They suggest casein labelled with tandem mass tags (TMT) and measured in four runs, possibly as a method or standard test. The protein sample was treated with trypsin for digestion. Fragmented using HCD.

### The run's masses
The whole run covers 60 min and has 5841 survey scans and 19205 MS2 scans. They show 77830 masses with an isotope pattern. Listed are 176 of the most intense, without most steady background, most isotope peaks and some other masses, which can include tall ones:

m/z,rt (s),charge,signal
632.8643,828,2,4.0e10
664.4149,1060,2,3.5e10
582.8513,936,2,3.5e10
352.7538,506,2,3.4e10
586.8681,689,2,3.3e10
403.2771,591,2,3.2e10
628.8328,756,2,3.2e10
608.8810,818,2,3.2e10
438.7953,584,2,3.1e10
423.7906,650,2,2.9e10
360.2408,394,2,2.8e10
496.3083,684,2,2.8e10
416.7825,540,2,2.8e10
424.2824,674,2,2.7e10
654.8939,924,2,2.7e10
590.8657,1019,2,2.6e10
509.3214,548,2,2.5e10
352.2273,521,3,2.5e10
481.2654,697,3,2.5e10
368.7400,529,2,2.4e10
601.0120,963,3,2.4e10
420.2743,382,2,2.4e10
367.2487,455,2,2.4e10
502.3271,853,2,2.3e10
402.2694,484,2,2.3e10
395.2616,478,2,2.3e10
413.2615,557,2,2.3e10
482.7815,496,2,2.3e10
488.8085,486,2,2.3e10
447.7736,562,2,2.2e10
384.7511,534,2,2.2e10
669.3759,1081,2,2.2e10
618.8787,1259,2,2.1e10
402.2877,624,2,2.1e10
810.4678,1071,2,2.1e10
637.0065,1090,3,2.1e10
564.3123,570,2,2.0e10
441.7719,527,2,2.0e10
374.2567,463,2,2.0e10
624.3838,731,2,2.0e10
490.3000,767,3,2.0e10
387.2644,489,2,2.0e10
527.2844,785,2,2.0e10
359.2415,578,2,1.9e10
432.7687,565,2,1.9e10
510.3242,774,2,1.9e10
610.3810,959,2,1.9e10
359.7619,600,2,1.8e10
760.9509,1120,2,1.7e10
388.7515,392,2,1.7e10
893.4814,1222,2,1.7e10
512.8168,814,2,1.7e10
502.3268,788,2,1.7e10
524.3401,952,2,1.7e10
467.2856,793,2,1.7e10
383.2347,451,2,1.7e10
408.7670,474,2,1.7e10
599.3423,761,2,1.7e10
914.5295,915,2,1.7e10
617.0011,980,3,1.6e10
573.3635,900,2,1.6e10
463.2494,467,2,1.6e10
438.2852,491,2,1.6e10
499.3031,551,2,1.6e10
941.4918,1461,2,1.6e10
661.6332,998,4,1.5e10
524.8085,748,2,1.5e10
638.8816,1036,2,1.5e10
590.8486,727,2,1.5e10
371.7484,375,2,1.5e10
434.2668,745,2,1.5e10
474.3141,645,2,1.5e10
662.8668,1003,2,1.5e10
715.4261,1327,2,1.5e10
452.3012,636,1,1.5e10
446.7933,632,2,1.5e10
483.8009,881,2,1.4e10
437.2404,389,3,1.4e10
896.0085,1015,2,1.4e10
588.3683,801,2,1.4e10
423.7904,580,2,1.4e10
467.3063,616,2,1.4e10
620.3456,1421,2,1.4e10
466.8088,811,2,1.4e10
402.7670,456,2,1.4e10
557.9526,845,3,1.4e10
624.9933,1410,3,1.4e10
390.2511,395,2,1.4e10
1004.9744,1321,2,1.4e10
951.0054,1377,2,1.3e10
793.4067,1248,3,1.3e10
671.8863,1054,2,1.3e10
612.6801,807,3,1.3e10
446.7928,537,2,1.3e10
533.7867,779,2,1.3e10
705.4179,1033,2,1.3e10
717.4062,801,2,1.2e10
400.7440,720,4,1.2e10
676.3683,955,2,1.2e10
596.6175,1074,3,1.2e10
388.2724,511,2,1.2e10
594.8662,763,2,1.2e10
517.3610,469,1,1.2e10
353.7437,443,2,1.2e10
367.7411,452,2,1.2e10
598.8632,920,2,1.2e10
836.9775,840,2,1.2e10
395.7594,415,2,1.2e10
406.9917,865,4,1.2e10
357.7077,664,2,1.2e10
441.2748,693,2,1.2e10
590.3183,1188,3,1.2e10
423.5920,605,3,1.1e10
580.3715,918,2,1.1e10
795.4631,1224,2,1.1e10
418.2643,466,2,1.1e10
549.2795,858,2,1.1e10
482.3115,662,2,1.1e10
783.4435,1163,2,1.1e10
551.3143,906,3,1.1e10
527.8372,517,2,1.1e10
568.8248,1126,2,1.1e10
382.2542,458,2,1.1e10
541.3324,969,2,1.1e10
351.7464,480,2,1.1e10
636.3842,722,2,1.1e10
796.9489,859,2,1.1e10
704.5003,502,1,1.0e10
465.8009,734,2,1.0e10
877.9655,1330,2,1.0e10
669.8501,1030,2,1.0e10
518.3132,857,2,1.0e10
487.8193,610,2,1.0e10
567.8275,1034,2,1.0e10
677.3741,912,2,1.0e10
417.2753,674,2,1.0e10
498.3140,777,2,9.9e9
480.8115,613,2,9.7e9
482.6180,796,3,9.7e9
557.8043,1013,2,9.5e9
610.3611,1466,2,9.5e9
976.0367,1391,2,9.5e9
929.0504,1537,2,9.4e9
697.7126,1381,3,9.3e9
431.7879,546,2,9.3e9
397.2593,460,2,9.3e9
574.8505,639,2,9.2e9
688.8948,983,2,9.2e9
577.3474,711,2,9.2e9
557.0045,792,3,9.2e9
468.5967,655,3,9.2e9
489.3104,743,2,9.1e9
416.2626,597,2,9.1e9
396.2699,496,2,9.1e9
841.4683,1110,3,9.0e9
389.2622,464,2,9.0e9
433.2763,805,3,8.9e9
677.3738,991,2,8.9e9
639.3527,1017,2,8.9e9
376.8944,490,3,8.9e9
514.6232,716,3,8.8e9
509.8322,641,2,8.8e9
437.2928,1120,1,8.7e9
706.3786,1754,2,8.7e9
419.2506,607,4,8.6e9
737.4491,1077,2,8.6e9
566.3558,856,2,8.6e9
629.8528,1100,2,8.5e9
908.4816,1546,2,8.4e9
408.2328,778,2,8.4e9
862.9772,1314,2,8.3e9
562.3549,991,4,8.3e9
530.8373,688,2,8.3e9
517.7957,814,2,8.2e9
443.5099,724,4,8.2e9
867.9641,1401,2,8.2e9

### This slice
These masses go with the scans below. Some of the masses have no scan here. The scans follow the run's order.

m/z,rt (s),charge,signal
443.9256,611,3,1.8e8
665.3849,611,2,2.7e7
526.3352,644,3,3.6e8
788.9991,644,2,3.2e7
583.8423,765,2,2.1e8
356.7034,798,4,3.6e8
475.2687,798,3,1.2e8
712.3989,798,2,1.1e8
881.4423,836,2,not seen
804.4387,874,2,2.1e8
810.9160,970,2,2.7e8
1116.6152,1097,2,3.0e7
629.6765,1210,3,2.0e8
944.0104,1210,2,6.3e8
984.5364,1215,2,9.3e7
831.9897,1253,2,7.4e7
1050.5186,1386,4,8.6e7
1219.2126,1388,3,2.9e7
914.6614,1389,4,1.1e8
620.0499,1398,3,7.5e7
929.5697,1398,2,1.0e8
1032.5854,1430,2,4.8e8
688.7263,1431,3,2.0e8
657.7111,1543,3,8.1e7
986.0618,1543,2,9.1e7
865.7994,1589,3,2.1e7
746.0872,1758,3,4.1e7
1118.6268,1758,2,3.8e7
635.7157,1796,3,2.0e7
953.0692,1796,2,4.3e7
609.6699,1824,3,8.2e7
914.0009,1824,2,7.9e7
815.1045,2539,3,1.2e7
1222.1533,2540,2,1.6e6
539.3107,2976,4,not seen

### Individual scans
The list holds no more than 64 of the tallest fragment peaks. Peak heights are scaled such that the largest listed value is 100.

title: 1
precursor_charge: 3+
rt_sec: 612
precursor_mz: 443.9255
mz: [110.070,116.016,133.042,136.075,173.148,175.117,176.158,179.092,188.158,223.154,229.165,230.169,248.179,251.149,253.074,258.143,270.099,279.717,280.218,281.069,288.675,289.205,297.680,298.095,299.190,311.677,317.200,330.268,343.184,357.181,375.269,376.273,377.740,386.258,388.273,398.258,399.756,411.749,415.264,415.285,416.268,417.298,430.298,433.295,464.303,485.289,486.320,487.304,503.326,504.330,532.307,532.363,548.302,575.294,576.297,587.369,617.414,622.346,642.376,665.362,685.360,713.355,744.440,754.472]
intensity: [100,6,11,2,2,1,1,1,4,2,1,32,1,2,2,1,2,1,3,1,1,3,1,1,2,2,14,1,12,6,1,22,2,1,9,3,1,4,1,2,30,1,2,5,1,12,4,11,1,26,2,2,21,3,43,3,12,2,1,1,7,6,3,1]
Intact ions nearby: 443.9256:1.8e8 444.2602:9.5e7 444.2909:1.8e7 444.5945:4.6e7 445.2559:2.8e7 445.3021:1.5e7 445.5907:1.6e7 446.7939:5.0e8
Fragment assignments:
- 376.273: y1+
- 504.330: y2+
- 617.414: y3+
- 754.472: y4+
- 377.740: y4++
- 317.200: b1+
- 416.268: b2+
- 576.297: b3+
- 713.355: b4+
- 357.181: b4++
- 486.320: y2-H2O+
- 487.304: y2-NH3+
- 398.258: b2-H2O+
- 289.205: a1+
- 388.273: a2+
- 548.302: a3+
- 685.360: a4+
- 223.154: HL-CO internal
- 251.149: HL internal
- 270.099: C(cam)H-CO internal
- 298.095: C(cam)H internal
- 110.070: immonium H
- 133.042: immonium C(cam)
- 230.169: tag ion
Proposed peptide: (tmt)-SVC(cam)HLQK(tmt)
Certainty: 0.99
Other possibilities: nothing close

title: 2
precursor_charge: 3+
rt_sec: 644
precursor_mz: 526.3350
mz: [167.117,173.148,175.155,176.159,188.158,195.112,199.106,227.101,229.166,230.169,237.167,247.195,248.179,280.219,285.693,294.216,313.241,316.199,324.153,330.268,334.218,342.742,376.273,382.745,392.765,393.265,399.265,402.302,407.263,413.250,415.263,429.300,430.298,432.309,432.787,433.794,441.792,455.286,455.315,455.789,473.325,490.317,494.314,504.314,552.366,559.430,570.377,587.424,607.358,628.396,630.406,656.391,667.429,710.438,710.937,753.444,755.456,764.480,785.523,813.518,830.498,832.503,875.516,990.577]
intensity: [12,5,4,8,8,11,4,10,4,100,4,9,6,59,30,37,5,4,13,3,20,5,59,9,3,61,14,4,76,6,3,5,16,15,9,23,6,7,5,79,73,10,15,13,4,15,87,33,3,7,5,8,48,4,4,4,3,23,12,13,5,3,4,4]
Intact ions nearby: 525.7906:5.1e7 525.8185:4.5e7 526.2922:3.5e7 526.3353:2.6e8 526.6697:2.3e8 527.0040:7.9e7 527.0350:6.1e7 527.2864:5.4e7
Fragment assignments:
- 376.273: y1+
- 473.325: y2+
- 237.167: y2++
- 570.377: y3+
- 285.693: y3++
- 667.429: y4+
- 334.218: y4++
- 764.480: y5+
- 382.745: y5++
- 990.577: y7+
- 587.424: b1+
- 294.216: b1++
- 342.742: b2++
- 813.518: b3+
- 407.263: b3++
- 455.789: b4++
- 504.314: b5++
- 455.315: y2-H2O+
- 552.366: y3-H2O+
- 875.516: y6-H2O+
- 559.430: a1+
- 785.523: a3+
- 167.117: PP-CO internal
- 195.112: PP internal
- 199.106: PE-CO internal
- 227.101: PE internal
- 324.153: PEP internal
- 230.169: tag ion
Proposed peptide: (tmt)-K(tmt)PEPPPPK(tmt)
Certainty: 0.99
Other possibilities: nothing close

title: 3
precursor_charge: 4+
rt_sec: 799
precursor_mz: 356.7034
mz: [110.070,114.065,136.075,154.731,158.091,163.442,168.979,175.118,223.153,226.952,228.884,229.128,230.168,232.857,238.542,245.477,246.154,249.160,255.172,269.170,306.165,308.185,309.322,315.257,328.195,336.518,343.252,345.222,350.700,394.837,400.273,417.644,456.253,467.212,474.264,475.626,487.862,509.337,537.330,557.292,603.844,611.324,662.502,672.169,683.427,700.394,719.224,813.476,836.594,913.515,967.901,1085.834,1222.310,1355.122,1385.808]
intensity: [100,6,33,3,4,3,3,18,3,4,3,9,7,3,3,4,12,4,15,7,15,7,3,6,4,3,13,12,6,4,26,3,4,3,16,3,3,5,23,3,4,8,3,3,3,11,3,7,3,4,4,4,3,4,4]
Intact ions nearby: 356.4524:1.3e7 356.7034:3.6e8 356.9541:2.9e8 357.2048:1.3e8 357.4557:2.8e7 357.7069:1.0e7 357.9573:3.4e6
Fragment assignments:
- 175.118: y1+
- 246.154: y2+
- 345.222: y3+
- 474.264: y4+
- 611.324: y5+
- 306.165: y5++
- 343.252: b1+
- 400.273: b2+
- 537.330: b3+
- 269.170: b3++
- 700.394: b4+
- 350.700: b4++
- 813.476: b5+
- 158.091: y1-NH3+
- 229.128: y2-NH3+
- 328.195: y3-NH3+
- 456.253: y4-H2O+
- 315.257: a1+
- 509.337: a3+
- 110.070: immonium H
- 136.075: immonium Y
- 230.168: tag ion
Proposed peptide: (tmt)-LGHYLHEVAR
Certainty: 0.99
Other possibilities: nothing close

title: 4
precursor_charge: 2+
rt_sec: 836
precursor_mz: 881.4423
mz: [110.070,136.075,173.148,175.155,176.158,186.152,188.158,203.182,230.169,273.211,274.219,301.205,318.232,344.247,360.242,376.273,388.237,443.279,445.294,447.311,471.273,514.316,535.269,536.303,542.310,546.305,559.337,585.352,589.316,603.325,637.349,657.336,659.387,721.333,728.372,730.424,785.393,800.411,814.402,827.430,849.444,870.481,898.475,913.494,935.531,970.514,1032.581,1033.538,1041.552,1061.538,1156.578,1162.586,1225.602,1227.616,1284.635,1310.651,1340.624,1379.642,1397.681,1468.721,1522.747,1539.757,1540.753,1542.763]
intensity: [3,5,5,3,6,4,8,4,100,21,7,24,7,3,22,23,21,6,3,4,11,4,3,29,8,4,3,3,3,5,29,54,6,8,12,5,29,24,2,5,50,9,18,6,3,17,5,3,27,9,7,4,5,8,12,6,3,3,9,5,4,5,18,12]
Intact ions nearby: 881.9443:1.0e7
Fragment assignments:
- 376.273: y1+
- 536.303: y2+
- 637.349: y3+
- 800.411: y4+
- 913.494: y5+
- 970.514: y6+
- 1041.552: y7+
- 1156.578: y8+
- 1227.616: y9+
- 301.205: b1+
- 388.237: b2+
- 535.269: b3+
- 721.333: b5+
- 1310.651: y10-CH4SO+
- 1397.681: y11-CH4SO+
- 471.273: b3-CH4SO+
- 542.310: b4-CH4SO+
- 657.336: b5-CH4SO+
- 728.372: b6-CH4SO+
- 785.393: b7-CH4SO+
- 898.475: b8-CH4SO+
- 1061.538: b9-CH4SO+
- 1162.586: b10-CH4SO+
- 273.211: a1+
- 360.242: a2+
- 849.444: parent-CH4SO++
- 136.075: immonium Y
- 230.169: tag ion
Proposed peptide: (tmt)-ASM(ox)ADAGLYTC(cam)K(tmt)
Certainty: 0.99
Other possibilities: nothing close

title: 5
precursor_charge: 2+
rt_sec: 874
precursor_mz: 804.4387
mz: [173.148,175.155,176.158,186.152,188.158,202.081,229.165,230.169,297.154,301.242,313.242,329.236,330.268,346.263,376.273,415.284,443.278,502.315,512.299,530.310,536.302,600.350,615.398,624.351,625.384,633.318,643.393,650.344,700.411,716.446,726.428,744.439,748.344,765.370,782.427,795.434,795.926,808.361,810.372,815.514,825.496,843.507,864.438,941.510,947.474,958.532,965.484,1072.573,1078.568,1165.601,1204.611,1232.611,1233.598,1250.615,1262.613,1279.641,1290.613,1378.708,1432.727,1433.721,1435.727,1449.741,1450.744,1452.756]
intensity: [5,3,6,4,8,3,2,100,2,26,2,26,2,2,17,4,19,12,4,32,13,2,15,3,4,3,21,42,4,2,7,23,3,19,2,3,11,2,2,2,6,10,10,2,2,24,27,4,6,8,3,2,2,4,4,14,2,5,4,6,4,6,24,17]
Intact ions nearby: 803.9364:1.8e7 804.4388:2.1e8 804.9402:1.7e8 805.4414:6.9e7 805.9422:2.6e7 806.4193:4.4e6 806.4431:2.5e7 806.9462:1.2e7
Fragment assignments:
- 376.273: y1+
- 536.302: y2+
- 650.344: y3+
- 765.370: y4+
- 864.438: y5+
- 965.484: y6+
- 1078.568: y7+
- 1165.601: y8+
- 1279.641: y9+
- 329.236: b1+
- 443.278: b2+
- 530.310: b3+
- 643.393: b4+
- 744.439: b5+
- 843.507: b6+
- 958.532: b7+
- 1072.573: b8+
- 1232.611: b9+
- 633.318: y3-NH3+
- 748.344: y4-NH3+
- 947.474: y6-H2O+
- 1262.613: y9-NH3+
- 512.299: b3-H2O+
- 625.384: b4-H2O+
- 726.428: b5-H2O+
- 825.496: b6-H2O+
- 941.510: b7-NH3+
- 301.242: a1+
- 415.284: a2+
- 502.315: a3+
- 615.398: a4+
- 716.446: a5+
- 815.514: a6+
- 1204.611: a9+
- 795.434: parent-H2O++
- 795.926: parent-NH3++
- 202.081: NS internal
- 230.169: tag ion
Proposed peptide: (tmt)-VNSITVDNC(cam)K(tmt)
Certainty: 0.99
Other possibilities: nothing close

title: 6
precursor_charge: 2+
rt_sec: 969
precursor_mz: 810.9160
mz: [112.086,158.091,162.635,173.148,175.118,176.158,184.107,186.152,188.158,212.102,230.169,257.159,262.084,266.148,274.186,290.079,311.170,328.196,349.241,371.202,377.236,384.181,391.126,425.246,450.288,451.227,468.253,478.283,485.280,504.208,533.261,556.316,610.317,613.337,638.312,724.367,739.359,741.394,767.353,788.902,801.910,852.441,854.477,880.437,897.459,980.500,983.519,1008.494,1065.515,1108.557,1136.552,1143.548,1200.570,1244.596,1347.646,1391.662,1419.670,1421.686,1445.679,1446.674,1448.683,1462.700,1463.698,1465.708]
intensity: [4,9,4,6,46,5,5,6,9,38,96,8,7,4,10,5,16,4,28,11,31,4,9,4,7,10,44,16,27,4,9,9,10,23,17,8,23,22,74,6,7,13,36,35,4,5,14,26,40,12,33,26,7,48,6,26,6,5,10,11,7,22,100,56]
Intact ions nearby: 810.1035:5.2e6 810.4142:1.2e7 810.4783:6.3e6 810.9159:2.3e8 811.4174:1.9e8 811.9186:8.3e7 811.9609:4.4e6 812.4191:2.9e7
Fragment assignments:
- 175.118: y1+
- 274.186: y2+
- 485.280: y4+
- 556.316: y5+
- 613.337: y6+
- 741.394: y7+
- 371.202: y7++
- 854.477: y8+
- 983.519: y9+
- 1143.548: y10+
- 1244.596: y11+
- 377.236: b1+
- 478.283: b2+
- 638.312: b3+
- 767.353: b4+
- 880.437: b5+
- 1008.494: b6+
- 1065.515: b7+
- 1136.552: b8+
- 1347.646: b10+
- 158.091: y1-NH3+
- 257.159: y2-NH3+
- 468.253: y4-NH3+
- 724.367: y7-NH3+
- 349.241: a1+
- 450.288: a2+
- 610.317: a3+
- 739.359: a4+
- 852.441: a5+
- 980.500: a6+
- 1108.557: a8+
- 801.910: parent-H2O++
- 184.107: PN-CO internal
- 212.102: PN internal
- 262.084: TC(cam) internal
- 290.079: C(cam)E internal
- 311.170: PNV internal
- 391.126: TC(cam)E internal
- 504.208: TC(cam)EI internal
- 112.086: immonium R-NH3
- 230.169: tag ion
Proposed peptide: (tmt)-FTC(cam)EIQGAPNVR
Certainty: 0.99
Other possibilities: nothing close

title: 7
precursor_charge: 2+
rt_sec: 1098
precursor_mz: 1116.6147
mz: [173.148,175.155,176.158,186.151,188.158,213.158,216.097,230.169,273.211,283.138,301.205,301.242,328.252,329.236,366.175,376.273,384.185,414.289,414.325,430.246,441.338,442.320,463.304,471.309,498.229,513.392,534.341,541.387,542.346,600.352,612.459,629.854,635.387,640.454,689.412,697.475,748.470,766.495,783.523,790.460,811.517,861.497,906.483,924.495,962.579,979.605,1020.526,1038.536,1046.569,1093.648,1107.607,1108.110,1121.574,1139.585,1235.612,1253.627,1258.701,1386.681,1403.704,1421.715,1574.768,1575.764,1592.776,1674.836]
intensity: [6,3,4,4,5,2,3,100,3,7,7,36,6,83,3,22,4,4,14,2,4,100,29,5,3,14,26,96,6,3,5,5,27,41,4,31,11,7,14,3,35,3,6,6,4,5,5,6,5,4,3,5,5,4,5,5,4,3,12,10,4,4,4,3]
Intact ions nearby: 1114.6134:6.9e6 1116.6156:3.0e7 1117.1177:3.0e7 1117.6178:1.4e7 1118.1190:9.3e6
Fragment assignments: no ion series assigned
Proposed peptide: none found

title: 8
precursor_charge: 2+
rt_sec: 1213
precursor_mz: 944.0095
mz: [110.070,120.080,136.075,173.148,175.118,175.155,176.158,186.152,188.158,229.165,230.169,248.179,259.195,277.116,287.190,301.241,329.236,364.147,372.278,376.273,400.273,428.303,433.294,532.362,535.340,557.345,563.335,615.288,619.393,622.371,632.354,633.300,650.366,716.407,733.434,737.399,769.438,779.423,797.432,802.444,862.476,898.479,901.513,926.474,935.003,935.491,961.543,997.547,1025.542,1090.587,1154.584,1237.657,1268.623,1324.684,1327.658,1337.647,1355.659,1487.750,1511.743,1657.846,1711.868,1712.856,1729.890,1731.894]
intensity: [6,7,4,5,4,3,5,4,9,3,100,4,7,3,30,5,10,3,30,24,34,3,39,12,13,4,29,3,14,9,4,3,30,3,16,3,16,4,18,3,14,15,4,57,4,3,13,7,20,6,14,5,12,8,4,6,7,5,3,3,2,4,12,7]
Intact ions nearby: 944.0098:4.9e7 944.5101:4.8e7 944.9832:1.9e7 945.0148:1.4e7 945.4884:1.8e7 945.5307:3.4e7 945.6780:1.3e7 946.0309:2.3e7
Fragment assignments:
- 376.273: y1+
- 433.294: y2+
- 532.362: y3+
- 619.393: y4+
- 733.434: y5+
- 862.476: y6+
- 961.543: y7+
- 1090.587: y8+
- 1237.657: y9+
- 1324.684: y10+
- 1487.750: y11+
- 287.190: b1+
- 400.273: b2+
- 563.335: b3+
- 650.366: b4+
- 797.432: b5+
- 926.474: b6+
- 1025.542: b7+
- 1154.584: b8+
- 1268.623: b9+
- 1355.659: b10+
- 1511.743: b12+
- 716.407: y5-NH3+
- 632.354: b4-H2O+
- 779.423: b5-H2O+
- 1337.647: b10-H2O+
- 259.195: a1+
- 372.278: a2+
- 535.340: a3+
- 622.371: a4+
- 769.438: a5+
- 898.479: a6+
- 997.547: a7+
- 1327.658: a10+
- 935.003: parent-H2O++
- 935.491: parent-NH3++
- 277.116: FE internal
- 364.147: SFE internal
- 120.080: immonium F
- 136.075: immonium Y
- 230.169: tag ion
Proposed peptide: (tmt)-GLYSFEVENSVGK(tmt)
Certainty: 0.99
Other possibilities: nothing close

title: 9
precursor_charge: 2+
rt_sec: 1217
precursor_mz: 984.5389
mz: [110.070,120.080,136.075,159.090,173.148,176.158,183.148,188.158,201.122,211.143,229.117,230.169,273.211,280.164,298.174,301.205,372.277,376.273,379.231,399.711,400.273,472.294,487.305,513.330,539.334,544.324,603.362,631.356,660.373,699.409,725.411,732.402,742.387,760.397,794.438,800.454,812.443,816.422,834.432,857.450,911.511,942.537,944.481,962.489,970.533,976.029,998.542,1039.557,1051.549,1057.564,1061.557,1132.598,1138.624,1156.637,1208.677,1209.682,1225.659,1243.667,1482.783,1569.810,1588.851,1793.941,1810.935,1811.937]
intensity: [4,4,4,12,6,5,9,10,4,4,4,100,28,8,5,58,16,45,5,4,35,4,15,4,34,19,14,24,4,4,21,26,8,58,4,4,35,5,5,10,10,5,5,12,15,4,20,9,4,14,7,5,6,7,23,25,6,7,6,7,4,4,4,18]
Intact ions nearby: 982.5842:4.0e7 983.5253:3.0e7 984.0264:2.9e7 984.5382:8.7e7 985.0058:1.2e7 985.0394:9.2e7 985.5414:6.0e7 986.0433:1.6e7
Fragment assignments:
- 376.273: y1+
- 539.334: y2+
- 725.411: y3+
- 812.443: y4+
- 911.511: y5+
- 998.542: y6+
- 1208.677: y8+
- 834.432: y13++
- 301.205: b1+
- 400.273: b2+
- 487.305: b3+
- 544.324: b4+
- 631.356: b5+
- 760.397: b6+
- 857.450: b7+
- 970.533: b8+
- 1057.564: b9+
- 1156.637: b10+
- 1243.667: b11+
- 794.438: y4-H2O+
- 742.387: b6-H2O+
- 1039.557: b9-H2O+
- 1138.624: b10-H2O+
- 1225.659: b11-H2O+
- 273.211: a1+
- 372.277: a2+
- 603.362: a5+
- 732.402: a6+
- 942.537: a8+
- 976.029: parent-NH3++
- 183.148: PI-CO internal
- 201.122: IS internal
- 211.143: PI internal
- 280.164: PIS-H2O internal
- 298.174: PIS internal
- 136.075: immonium Y
- 159.090: immonium W
- 230.169: tag ion
- 1209.682: y8+ M+1
Proposed peptide: (tmt)-AVSGSEPISVSWYK(tmt)
Certainty: 0.99
Other possibilities: nothing close

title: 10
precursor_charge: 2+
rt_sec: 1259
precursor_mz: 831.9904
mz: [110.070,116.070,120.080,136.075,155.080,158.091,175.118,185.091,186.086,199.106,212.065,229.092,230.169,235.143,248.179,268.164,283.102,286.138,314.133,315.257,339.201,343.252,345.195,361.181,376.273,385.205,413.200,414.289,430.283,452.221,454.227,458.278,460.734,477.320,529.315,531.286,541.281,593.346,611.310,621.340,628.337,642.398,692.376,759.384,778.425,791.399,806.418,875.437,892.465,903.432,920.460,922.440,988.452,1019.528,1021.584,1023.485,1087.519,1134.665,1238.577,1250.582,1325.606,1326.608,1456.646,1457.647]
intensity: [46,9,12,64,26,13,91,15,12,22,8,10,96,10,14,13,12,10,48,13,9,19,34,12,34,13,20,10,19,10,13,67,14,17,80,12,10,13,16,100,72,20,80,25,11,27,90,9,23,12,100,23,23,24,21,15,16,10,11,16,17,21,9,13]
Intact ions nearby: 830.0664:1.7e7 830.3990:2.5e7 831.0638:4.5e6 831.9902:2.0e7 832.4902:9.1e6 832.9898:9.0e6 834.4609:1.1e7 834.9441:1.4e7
Fragment assignments:
- 376.273: y1+
- 477.320: y2+
- 1021.584: y7+
- 1134.665: y8+
- 343.252: b1+
- 414.289: b2+
- 529.315: b3+
- 642.398: b4+
- 315.257: a1+
- 136.075: immonium Y
- 230.169: tag ion
Proposed peptide: (tmt)-LADLPGNYITK(tmt)
Certainty: 0.99
Other possibilities: nothing close

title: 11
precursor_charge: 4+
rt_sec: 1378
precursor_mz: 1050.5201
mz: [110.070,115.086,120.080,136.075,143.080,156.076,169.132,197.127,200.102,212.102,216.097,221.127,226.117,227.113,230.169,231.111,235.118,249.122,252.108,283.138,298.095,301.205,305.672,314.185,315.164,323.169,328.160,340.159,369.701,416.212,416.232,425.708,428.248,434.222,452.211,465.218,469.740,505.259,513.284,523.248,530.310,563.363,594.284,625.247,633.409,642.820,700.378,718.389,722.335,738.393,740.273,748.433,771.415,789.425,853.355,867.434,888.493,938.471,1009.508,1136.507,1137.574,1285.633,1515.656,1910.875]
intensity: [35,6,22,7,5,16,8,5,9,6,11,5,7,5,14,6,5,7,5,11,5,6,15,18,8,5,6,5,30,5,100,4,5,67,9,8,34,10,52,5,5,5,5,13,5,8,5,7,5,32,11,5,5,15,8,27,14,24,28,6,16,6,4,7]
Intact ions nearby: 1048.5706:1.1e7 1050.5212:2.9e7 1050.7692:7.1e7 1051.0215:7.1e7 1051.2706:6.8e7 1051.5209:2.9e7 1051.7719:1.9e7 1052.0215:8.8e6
Fragment assignments:
- 633.409: y4+
- 748.433: y5+
- 530.310: b4+
- 718.389: b6+
- 789.425: b7+
- 888.493: b8+
- 700.378: b6-H2O+
- 771.415: b7-H2O+
- 110.070: immonium H
- 120.080: immonium F
- 230.169: tag ion
Proposed peptide: (tmt)-SAAATSAVPAPNQQPEVFC(cam)NQIFINNEWHDAVSK(tmt)
Certainty: 0.60
Other possibilities: another sequence or form (0.40)

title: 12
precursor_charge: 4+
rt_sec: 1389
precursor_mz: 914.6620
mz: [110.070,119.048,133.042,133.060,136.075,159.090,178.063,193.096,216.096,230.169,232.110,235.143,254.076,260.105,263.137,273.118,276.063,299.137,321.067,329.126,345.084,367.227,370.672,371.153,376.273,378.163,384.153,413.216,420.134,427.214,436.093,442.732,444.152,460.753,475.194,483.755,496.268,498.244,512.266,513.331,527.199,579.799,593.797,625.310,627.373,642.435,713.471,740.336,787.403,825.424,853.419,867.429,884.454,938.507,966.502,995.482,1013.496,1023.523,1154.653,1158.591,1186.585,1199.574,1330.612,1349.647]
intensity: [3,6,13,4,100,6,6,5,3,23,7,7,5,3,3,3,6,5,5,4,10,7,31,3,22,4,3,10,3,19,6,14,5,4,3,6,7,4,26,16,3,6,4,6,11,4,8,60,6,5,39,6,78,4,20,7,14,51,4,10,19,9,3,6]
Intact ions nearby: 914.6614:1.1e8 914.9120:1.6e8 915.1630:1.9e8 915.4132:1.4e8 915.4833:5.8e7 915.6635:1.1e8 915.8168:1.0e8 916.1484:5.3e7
Fragment assignments:
- 376.273: y1+
- 513.331: y2+
- 627.373: y3+
- 787.403: y4+
- 263.137: y4+++
- 884.454: y5+
- 442.732: y5++
- 1013.496: y6+
- 1199.574: y7+
- 1330.612: y8+
- 367.227: b1+
- 496.268: b2+
- 625.310: b3+
- 740.336: b4+
- 370.672: b4++
- 853.419: b5+
- 427.214: b5++
- 966.502: b6+
- 483.755: b6++
- 1023.523: b7+
- 512.266: b7++
- 1186.585: b8+
- 593.797: b8++
- 1349.647: b9+
- 867.429: y5-NH3+
- 995.482: y6-H2O+
- 498.244: y6-H2O++
- 825.424: a5+
- 938.507: a6+
- 1158.591: a8+
- 216.096: TN internal
- 232.110: C(cam)V-CO internal
- 260.105: C(cam)V internal
- 273.118: GTN internal
- 276.063: DC(cam) internal
- 321.067: C(cam)C(cam) internal
- 378.163: YVD internal
- 384.153: GYY internal
- 420.134: C(cam)C(cam)V internal
- 436.093: DC(cam)C(cam) internal
- 110.070: immonium H
- 133.042: immonium C(cam)
- 136.075: immonium Y
- 159.090: immonium W
- 230.169: tag ion
Proposed peptide: (tmt)-HEEDLLGYYVDC(cam)C(cam)VAGTNMWEPC(cam)NHK(tmt)
Certainty: 0.99
Other possibilities: nothing close

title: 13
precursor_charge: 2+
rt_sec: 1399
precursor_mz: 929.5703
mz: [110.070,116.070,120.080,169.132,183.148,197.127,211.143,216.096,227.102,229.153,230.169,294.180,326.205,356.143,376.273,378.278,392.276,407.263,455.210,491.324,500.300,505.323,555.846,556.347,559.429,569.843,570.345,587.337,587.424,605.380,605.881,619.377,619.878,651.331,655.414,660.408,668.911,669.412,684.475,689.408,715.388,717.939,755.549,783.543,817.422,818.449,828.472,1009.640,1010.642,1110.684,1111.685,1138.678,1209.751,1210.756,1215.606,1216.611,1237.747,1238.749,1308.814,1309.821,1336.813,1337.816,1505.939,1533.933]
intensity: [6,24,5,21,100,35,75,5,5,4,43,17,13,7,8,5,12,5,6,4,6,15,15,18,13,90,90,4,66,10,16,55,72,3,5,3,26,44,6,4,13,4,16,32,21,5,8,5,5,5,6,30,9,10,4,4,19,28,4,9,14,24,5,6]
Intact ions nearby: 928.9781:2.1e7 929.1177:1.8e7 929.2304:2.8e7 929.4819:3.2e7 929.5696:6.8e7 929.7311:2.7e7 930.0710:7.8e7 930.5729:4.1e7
Fragment assignments:
- 116.070: y1+
- 229.153: y2+
- 326.205: y3+
- 587.424: b1+
- 684.475: b2+
- 783.543: b3+
- 1009.640: b5+
- 1138.678: b6+
- 569.843: b6++
- 1237.747: b7+
- 619.377: b7++
- 1336.813: b8+
- 668.911: b8++
- 211.143: y2-H2O+
- 407.263: y4-H2O+
- 559.429: a1+
- 755.549: a3+
- 1110.684: a6+
- 1209.751: a7+
- 1308.814: a8+
- 294.180: PVP internal
- 356.143: PEE internal
- 455.210: VPEE internal
- 651.331: PVPEEV internal
- 230.169: tag ion
- 570.345: b6++ M+1
- 619.878: b7++ M+1
- 1010.642: b5+ M+1
- 1111.685: a6+ M+1
- 1210.756: a7+ M+1
- 1238.749: b7+ M+1
Proposed peptide: (tmt)-K(tmt)PVPEEVVPVPIP
Certainty: 0.99
Other possibilities: nothing close

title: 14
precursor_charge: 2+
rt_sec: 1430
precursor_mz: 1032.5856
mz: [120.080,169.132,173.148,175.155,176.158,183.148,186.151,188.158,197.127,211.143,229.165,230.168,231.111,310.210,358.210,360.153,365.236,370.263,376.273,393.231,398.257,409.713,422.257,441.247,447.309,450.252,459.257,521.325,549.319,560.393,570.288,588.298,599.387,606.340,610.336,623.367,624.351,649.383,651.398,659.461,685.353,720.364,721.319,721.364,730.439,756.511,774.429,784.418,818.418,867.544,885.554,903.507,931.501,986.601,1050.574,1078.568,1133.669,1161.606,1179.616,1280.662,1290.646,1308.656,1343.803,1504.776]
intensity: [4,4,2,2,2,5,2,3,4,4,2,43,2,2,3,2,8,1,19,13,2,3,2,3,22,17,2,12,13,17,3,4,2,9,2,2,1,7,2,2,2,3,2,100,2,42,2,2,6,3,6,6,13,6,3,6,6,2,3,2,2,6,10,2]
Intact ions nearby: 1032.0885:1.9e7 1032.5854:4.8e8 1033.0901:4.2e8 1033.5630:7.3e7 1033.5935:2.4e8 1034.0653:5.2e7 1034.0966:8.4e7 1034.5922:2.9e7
Fragment assignments:
- 376.273: y1+
- 447.309: y2+
- 560.393: y3+
- 659.461: y4+
- 756.511: y5+
- 885.554: y6+
- 986.601: y7+
- 1133.669: y8+
- 1343.803: y10+
- 393.231: b1+
- 450.252: b2+
- 549.319: b3+
- 606.340: b4+
- 721.364: b5+
- 818.418: b6+
- 931.501: b7+
- 1078.568: b8+
- 1179.616: b9+
- 1308.656: b10+
- 1504.776: b12+
- 867.544: y6-H2O+
- 1161.606: b9-H2O+
- 1290.646: b10-H2O+
- 365.236: a1+
- 422.257: a2+
- 521.325: a3+
- 903.507: a7+
- 1050.574: a8+
- 1280.662: a10+
- 169.132: PV-CO internal
- 183.148: PI-CO internal
- 197.127: PV internal
- 211.143: PI internal
- 310.210: PVI internal
- 358.210: PIF internal
- 459.257: PIFT internal
- 588.298: PIFTE internal
- 685.353: PIFTEP internal
- 120.080: immonium F
- 230.168: tag ion
Proposed peptide: (tmt)-YGVGDPIFTEPVIAK(tmt)
Certainty: 0.99
Other possibilities: nothing close

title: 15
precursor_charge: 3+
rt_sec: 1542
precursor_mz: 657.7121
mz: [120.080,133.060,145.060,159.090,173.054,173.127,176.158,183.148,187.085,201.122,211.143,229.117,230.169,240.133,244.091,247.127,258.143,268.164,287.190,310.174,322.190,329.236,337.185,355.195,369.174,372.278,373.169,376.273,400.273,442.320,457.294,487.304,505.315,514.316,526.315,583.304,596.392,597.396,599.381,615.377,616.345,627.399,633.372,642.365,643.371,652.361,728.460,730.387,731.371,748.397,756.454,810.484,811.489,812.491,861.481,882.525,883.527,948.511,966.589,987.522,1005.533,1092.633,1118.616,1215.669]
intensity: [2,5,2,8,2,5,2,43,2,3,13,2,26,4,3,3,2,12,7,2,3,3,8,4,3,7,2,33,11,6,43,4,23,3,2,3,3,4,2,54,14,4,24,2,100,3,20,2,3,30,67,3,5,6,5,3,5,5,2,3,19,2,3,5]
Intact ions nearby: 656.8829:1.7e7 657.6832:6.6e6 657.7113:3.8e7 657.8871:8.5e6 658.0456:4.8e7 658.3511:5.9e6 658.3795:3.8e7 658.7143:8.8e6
Fragment assignments:
- 376.273: y1+
- 505.315: y2+
- 633.372: y3+
- 748.397: y4+
- 861.481: y5+
- 948.511: y6+
- 1005.533: y7+
- 1118.616: y8+
- 1215.669: y9+
- 287.190: b1+
- 400.273: b2+
- 457.294: b3+
- 643.371: b4+
- 756.454: b5+
- 966.589: b7+
- 487.304: y2-H2O+
- 616.345: y3-NH3+
- 730.387: y4-H2O+
- 731.371: y4-NH3+
- 987.522: y7-H2O+
- 1092.633: b9-H2O+
- 372.278: a2+
- 615.377: a4+
- 728.460: a5+
- 145.060: GS internal
- 173.127: SL-CO internal
- 183.148: IP-CO internal
- 201.122: SL internal
- 211.143: IP internal
- 229.117: LD internal
- 240.133: IGS-H2O internal
- 244.091: DQ internal
- 258.143: IGS internal
- 268.164: PIG internal
- 355.195: PIGS internal
- 373.169: GSLD internal
- 583.304: PIGSLD internal
- 159.090: immonium W
- 230.169: tag ion
Proposed peptide: (tmt)-GIGWIPIGSLDQEK(tmt)
Certainty: 0.99
Other possibilities: nothing close

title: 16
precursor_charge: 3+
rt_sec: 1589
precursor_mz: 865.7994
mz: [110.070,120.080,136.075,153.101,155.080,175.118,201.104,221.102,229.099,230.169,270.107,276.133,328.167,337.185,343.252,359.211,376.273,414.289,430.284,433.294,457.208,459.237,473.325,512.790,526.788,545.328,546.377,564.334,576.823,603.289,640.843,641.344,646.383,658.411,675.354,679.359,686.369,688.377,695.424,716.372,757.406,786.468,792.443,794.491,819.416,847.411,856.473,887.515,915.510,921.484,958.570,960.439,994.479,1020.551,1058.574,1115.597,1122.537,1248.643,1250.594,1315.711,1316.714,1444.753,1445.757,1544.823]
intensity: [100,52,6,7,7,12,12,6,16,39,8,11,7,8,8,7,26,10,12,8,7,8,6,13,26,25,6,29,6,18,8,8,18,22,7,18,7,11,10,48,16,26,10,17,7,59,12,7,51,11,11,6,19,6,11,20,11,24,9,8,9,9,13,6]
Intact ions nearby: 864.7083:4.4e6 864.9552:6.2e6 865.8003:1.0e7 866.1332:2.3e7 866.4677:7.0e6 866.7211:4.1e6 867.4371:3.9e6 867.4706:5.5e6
Fragment assignments:
- 175.118: y1+
- 646.383: y6+
- 1058.574: y10+
- 1115.597: y11+
- 1315.711: y13+
- 1444.753: y14+
- 343.252: b1+
- 414.289: b2+
- 545.328: b3+
- 658.411: b4+
- 786.468: b5+
- 915.510: b6+
- 526.788: b7++
- 640.843: b9++
- 675.354: b10-H2O++
- 887.515: a6+
- 110.070: immonium H
- 230.169: tag ion
- 641.344: b9++ M+1
- 1316.714: y13+ M+1
- 1445.757: y14+ M+1
Proposed peptide: (tmt)-LAMLQEHVESLGPISDLASTVR
Certainty: 0.99
Other possibilities: nothing close

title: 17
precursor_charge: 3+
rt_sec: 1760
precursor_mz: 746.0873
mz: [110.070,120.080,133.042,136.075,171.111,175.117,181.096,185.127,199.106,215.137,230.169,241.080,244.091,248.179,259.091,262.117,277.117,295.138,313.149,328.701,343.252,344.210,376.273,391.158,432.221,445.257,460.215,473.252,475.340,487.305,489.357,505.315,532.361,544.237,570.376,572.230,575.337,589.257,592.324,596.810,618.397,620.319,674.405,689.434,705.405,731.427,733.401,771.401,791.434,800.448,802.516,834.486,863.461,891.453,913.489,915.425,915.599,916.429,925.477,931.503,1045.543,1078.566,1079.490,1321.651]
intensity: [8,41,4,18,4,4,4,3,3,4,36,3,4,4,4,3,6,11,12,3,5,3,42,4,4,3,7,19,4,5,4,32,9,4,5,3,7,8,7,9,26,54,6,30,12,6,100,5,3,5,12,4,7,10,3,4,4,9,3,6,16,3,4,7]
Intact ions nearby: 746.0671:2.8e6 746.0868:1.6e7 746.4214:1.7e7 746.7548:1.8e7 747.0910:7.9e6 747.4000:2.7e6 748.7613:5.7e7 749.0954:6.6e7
Fragment assignments:
- 376.273: y1+
- 505.315: y2+
- 618.397: y3+
- 689.434: y4+
- 802.516: y5+
- 915.599: y6+
- 344.210: b1+
- 473.252: b2+
- 620.319: b3+
- 733.401: b4+
- 931.503: b6+
- 1045.543: b7+
- 1321.651: b9+
- 487.305: y2-H2O+
- 913.489: b6-H2O+
- 445.257: a2+
- 592.324: a3+
- 705.405: a4+
- 171.111: PT-CO internal
- 181.096: PT-H2O internal
- 185.127: LA internal
- 199.106: PT internal
- 262.117: NF internal
- 277.117: EF internal
- 295.138: PTN-H2O internal
- 313.149: PTN internal
- 391.158: NFE internal
- 460.215: PTNF internal
- 589.257: PTNFE internal
- 120.080: immonium F
- 230.169: tag ion
Proposed peptide: (tmt)-NEFIPTNFEILALEK(tmt)
Certainty: 0.99
Other possibilities: nothing close

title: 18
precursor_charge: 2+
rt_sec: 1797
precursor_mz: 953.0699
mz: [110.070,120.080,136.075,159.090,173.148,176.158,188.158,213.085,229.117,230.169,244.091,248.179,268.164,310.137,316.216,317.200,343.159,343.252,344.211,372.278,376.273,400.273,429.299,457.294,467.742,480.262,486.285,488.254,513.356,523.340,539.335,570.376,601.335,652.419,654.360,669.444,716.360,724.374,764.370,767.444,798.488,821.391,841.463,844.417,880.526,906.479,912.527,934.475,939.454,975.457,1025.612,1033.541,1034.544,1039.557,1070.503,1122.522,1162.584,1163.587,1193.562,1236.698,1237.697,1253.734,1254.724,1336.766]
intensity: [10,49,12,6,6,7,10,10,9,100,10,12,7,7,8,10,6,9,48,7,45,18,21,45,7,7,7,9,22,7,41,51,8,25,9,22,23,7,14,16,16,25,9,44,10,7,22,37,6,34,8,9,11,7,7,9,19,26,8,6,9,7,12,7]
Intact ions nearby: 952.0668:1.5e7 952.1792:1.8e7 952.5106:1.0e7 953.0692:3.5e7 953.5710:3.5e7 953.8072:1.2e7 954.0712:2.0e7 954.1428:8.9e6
Fragment assignments:
- 376.273: y1+
- 539.335: y2+
- 652.419: y3+
- 767.444: y4+
- 880.526: y5+
- 1236.698: y8+
- 344.211: b1+
- 457.294: b2+
- 570.376: b3+
- 669.444: b4+
- 798.488: b5+
- 912.527: b6+
- 1025.612: b7+
- 316.216: a1+
- 429.299: a2+
- 343.159: VEN internal
- 136.075: immonium Y
- 230.169: tag ion
- 1237.697: y8+ M+1
Proposed peptide: (tmt)-NLLVENIIDIYK(tmt)
Certainty: 0.99
Other possibilities: nothing close
Probably co-isolated: (tmt)-EEIDQMFAAFPPDVTGNLDYK(tmt) [z=3] - b2+ 488.254, b3+ 601.335, y3+ 654.360, b4+ 716.360, b5+ 844.417, b6+ 975.457, y7+ 1039.557, b7+ 1122.522, b8+ 1193.562

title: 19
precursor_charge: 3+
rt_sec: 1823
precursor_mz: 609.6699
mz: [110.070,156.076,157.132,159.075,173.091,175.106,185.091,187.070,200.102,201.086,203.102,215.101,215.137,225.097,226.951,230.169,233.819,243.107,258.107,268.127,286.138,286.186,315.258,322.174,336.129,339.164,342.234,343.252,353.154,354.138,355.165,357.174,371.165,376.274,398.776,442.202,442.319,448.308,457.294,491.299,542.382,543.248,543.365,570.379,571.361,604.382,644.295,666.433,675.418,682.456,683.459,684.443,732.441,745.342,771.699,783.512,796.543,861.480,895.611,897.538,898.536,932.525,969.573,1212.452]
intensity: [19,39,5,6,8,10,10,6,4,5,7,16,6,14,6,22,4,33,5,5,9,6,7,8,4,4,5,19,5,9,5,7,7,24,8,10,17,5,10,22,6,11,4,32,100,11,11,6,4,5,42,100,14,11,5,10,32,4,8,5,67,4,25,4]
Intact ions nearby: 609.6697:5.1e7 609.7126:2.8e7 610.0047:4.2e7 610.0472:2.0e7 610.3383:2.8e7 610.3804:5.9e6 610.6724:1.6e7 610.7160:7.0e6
Fragment assignments:
- 156.076: y1+
- 243.107: y2+
- 371.165: y3+
- 442.202: y4+
- 543.248: y5+
- 644.295: y6+
- 745.342: y7+
- 343.252: b1+
- 442.319: b2+
- 571.361: b3+
- 684.443: b4+
- 783.512: b5+
- 898.536: b6+
- 969.573: b7+
- 225.097: y2-H2O+
- 353.154: y3-H2O+
- 354.138: y3-NH3+
- 666.433: b4-H2O+
- 315.258: a1+
- 543.365: a3+
- 159.075: DA-CO internal
- 173.091: TA internal
- 175.106: TT-CO internal
- 185.091: TT-H2O internal
- 187.070: DA internal
- 200.102: AQ internal
- 203.102: TT internal
- 215.101: VD internal
- 215.137: IT internal
- 286.138: VDA internal
- 110.070: immonium H
- 230.169: tag ion
Proposed peptide: (tmt)-IVEIVDAITTTAQSH
Certainty: 0.99
Other possibilities: nothing close

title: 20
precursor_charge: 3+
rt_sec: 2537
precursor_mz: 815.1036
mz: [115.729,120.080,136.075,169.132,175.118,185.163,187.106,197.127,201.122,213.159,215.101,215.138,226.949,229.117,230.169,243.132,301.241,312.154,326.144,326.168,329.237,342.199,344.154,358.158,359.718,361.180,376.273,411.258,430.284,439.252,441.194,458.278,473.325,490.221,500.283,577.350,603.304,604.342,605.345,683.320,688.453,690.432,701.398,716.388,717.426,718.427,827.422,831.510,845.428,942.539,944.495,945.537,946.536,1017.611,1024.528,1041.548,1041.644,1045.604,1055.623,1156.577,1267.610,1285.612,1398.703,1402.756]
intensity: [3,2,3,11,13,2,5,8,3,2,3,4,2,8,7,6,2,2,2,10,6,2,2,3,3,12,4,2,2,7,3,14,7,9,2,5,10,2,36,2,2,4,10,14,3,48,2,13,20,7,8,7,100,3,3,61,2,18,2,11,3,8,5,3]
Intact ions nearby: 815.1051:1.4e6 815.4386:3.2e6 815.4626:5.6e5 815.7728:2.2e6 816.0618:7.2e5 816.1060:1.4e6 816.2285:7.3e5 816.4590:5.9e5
Fragment assignments:
- 175.118: y1+
- 361.180: y3+
- 490.221: y4+
- 603.304: y5+
- 716.388: y6+
- 845.428: y7+
- 944.495: y8+
- 1041.548: y9+
- 1156.577: y10+
- 1285.612: y11+
- 1398.703: y12+
- 329.237: b1+
- 458.278: b2+
- 605.345: b3+
- 718.427: b4+
- 831.510: b5+
- 946.536: b6+
- 1045.604: b7+
- 1402.756: b10+
- 344.154: y3-NH3+
- 827.422: y7-H2O+
- 1024.528: y9-NH3+
- 1267.610: y11-H2O+
- 301.241: a1+
- 430.284: a2+
- 577.350: a3+
- 690.432: a4+
- 1017.611: a7+
- 169.132: PV-CO internal
- 185.163: VL-CO internal
- 187.106: DV-CO internal
- 197.127: PV internal
- 201.122: LD-CO internal
- 213.159: VL internal
- 215.101: DV internal
- 215.138: LE-CO internal
- 229.117: LD internal
- 243.132: LE internal
- 312.154: DPV internal
- 326.168: PVE internal
- 342.199: LLD internal
- 358.158: LED internal
- 439.252: PVEL internal
- 441.194: EDPV internal
- 120.080: immonium F
- 230.169: tag ion
Proposed peptide: (tmt)-VEFLLDVLEDPVELIEGER
Certainty: 0.99
Other possibilities: nothing close

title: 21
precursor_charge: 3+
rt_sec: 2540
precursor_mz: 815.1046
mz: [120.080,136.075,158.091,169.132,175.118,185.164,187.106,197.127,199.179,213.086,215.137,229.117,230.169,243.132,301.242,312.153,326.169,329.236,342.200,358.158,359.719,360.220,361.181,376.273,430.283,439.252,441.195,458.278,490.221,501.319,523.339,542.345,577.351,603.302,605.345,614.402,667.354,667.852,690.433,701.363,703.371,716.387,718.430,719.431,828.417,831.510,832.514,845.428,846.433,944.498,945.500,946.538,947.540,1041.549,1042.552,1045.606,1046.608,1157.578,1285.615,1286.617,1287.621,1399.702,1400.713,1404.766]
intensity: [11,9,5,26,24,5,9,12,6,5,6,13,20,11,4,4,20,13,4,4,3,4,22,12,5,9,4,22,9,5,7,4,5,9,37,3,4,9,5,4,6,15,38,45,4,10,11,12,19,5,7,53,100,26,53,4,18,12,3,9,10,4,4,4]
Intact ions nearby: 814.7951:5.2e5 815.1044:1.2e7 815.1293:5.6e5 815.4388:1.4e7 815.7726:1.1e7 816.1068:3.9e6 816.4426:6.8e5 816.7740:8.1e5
Same precursor as scan 20 and at about the same time. Recurring here: that scan's y3+, y4+, y5+, y6+, y7+, y8+, y9+ and y11+.
Fragment assignments:
- 175.118: y1+
- 361.181: y3+
- 490.221: y4+
- 603.302: y5+
- 716.387: y6+
- 845.428: y7+
- 944.498: y8+
- 1041.549: y9+
- 1285.615: y11+
- 329.236: b1+
- 458.278: b2+
- 605.345: b3+
- 718.430: b4+
- 831.510: b5+
- 946.538: b6+
- 1045.606: b7+
- 158.091: y1-NH3+
- 301.242: a1+
- 430.283: a2+
- 577.351: a3+
- 690.433: a4+
- 312.153: DPV internal
- 326.169: PVE internal
- 342.200: LLD internal
- 358.158: LED internal
- 439.252: PVEL internal
- 441.195: EDPV internal
- 120.080: immonium F
- 230.169: tag ion
Proposed peptide: (tmt)-VEFLLDVLEDPVELIEGER
Certainty: 0.99
Other possibilities: nothing close

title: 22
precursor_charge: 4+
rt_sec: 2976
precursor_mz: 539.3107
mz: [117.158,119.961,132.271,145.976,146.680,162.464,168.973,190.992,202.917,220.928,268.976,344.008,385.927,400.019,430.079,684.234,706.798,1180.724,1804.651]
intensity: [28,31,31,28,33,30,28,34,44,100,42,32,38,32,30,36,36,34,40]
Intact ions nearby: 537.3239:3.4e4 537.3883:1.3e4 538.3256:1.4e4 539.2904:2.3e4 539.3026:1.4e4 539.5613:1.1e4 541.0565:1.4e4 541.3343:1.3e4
Fragment assignments: no ion series assigned
Proposed peptide: none found

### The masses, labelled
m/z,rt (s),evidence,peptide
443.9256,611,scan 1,(tmt)-SVC(cam)HLQK(tmt)
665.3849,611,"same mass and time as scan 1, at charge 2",(tmt)-SVC(cam)HLQK(tmt)
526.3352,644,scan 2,(tmt)-K(tmt)PEPPPPK(tmt)
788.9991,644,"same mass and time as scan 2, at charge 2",(tmt)-K(tmt)PEPPPPK(tmt)
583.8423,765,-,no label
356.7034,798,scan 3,(tmt)-LGHYLHEVAR
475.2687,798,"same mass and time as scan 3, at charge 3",(tmt)-LGHYLHEVAR
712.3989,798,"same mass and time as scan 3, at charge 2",(tmt)-LGHYLHEVAR
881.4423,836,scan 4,(tmt)-ASM(ox)ADAGLYTC(cam)K(tmt)
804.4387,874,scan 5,(tmt)-VNSITVDNC(cam)K(tmt)
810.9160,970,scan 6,(tmt)-FTC(cam)EIQGAPNVR
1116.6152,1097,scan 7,no label
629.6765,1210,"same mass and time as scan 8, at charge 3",(tmt)-GLYSFEVENSVGK(tmt)
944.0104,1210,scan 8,(tmt)-GLYSFEVENSVGK(tmt)
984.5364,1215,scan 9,(tmt)-AVSGSEPISVSWYK(tmt)
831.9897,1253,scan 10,(tmt)-LADLPGNYITK(tmt)
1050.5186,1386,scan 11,(tmt)-SAAATSAVPAPNQQPEVFC(cam)NQIFINNEWHDAVSK(tmt) (uncertain)
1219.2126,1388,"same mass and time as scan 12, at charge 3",(tmt)-HEEDLLGYYVDC(cam)C(cam)VAGTNMWEPC(cam)NHK(tmt)
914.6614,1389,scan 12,(tmt)-HEEDLLGYYVDC(cam)C(cam)VAGTNMWEPC(cam)NHK(tmt)
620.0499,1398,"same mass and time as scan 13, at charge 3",(tmt)-K(tmt)PVPEEVVPVPIP
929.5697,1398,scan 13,(tmt)-K(tmt)PVPEEVVPVPIP
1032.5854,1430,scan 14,(tmt)-YGVGDPIFTEPVIAK(tmt)
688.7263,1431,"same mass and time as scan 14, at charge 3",(tmt)-YGVGDPIFTEPVIAK(tmt)
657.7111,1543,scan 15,(tmt)-GIGWIPIGSLDQEK(tmt)
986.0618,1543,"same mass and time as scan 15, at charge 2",(tmt)-GIGWIPIGSLDQEK(tmt)
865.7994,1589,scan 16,(tmt)-LAMLQEHVESLGPISDLASTVR
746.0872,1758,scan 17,(tmt)-NEFIPTNFEILALEK(tmt)
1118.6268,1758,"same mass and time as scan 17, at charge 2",(tmt)-NEFIPTNFEILALEK(tmt)
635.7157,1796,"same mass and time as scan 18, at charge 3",(tmt)-NLLVENIIDIYK(tmt)
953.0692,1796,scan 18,(tmt)-NLLVENIIDIYK(tmt)
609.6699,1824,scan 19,(tmt)-IVEIVDAITTTAQSH
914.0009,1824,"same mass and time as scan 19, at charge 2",(tmt)-IVEIVDAITTTAQSH
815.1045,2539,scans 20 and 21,(tmt)-VEFLLDVLEDPVELIEGER
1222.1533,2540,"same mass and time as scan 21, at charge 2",(tmt)-VEFLLDVLEDPVELIEGER
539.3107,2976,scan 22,no label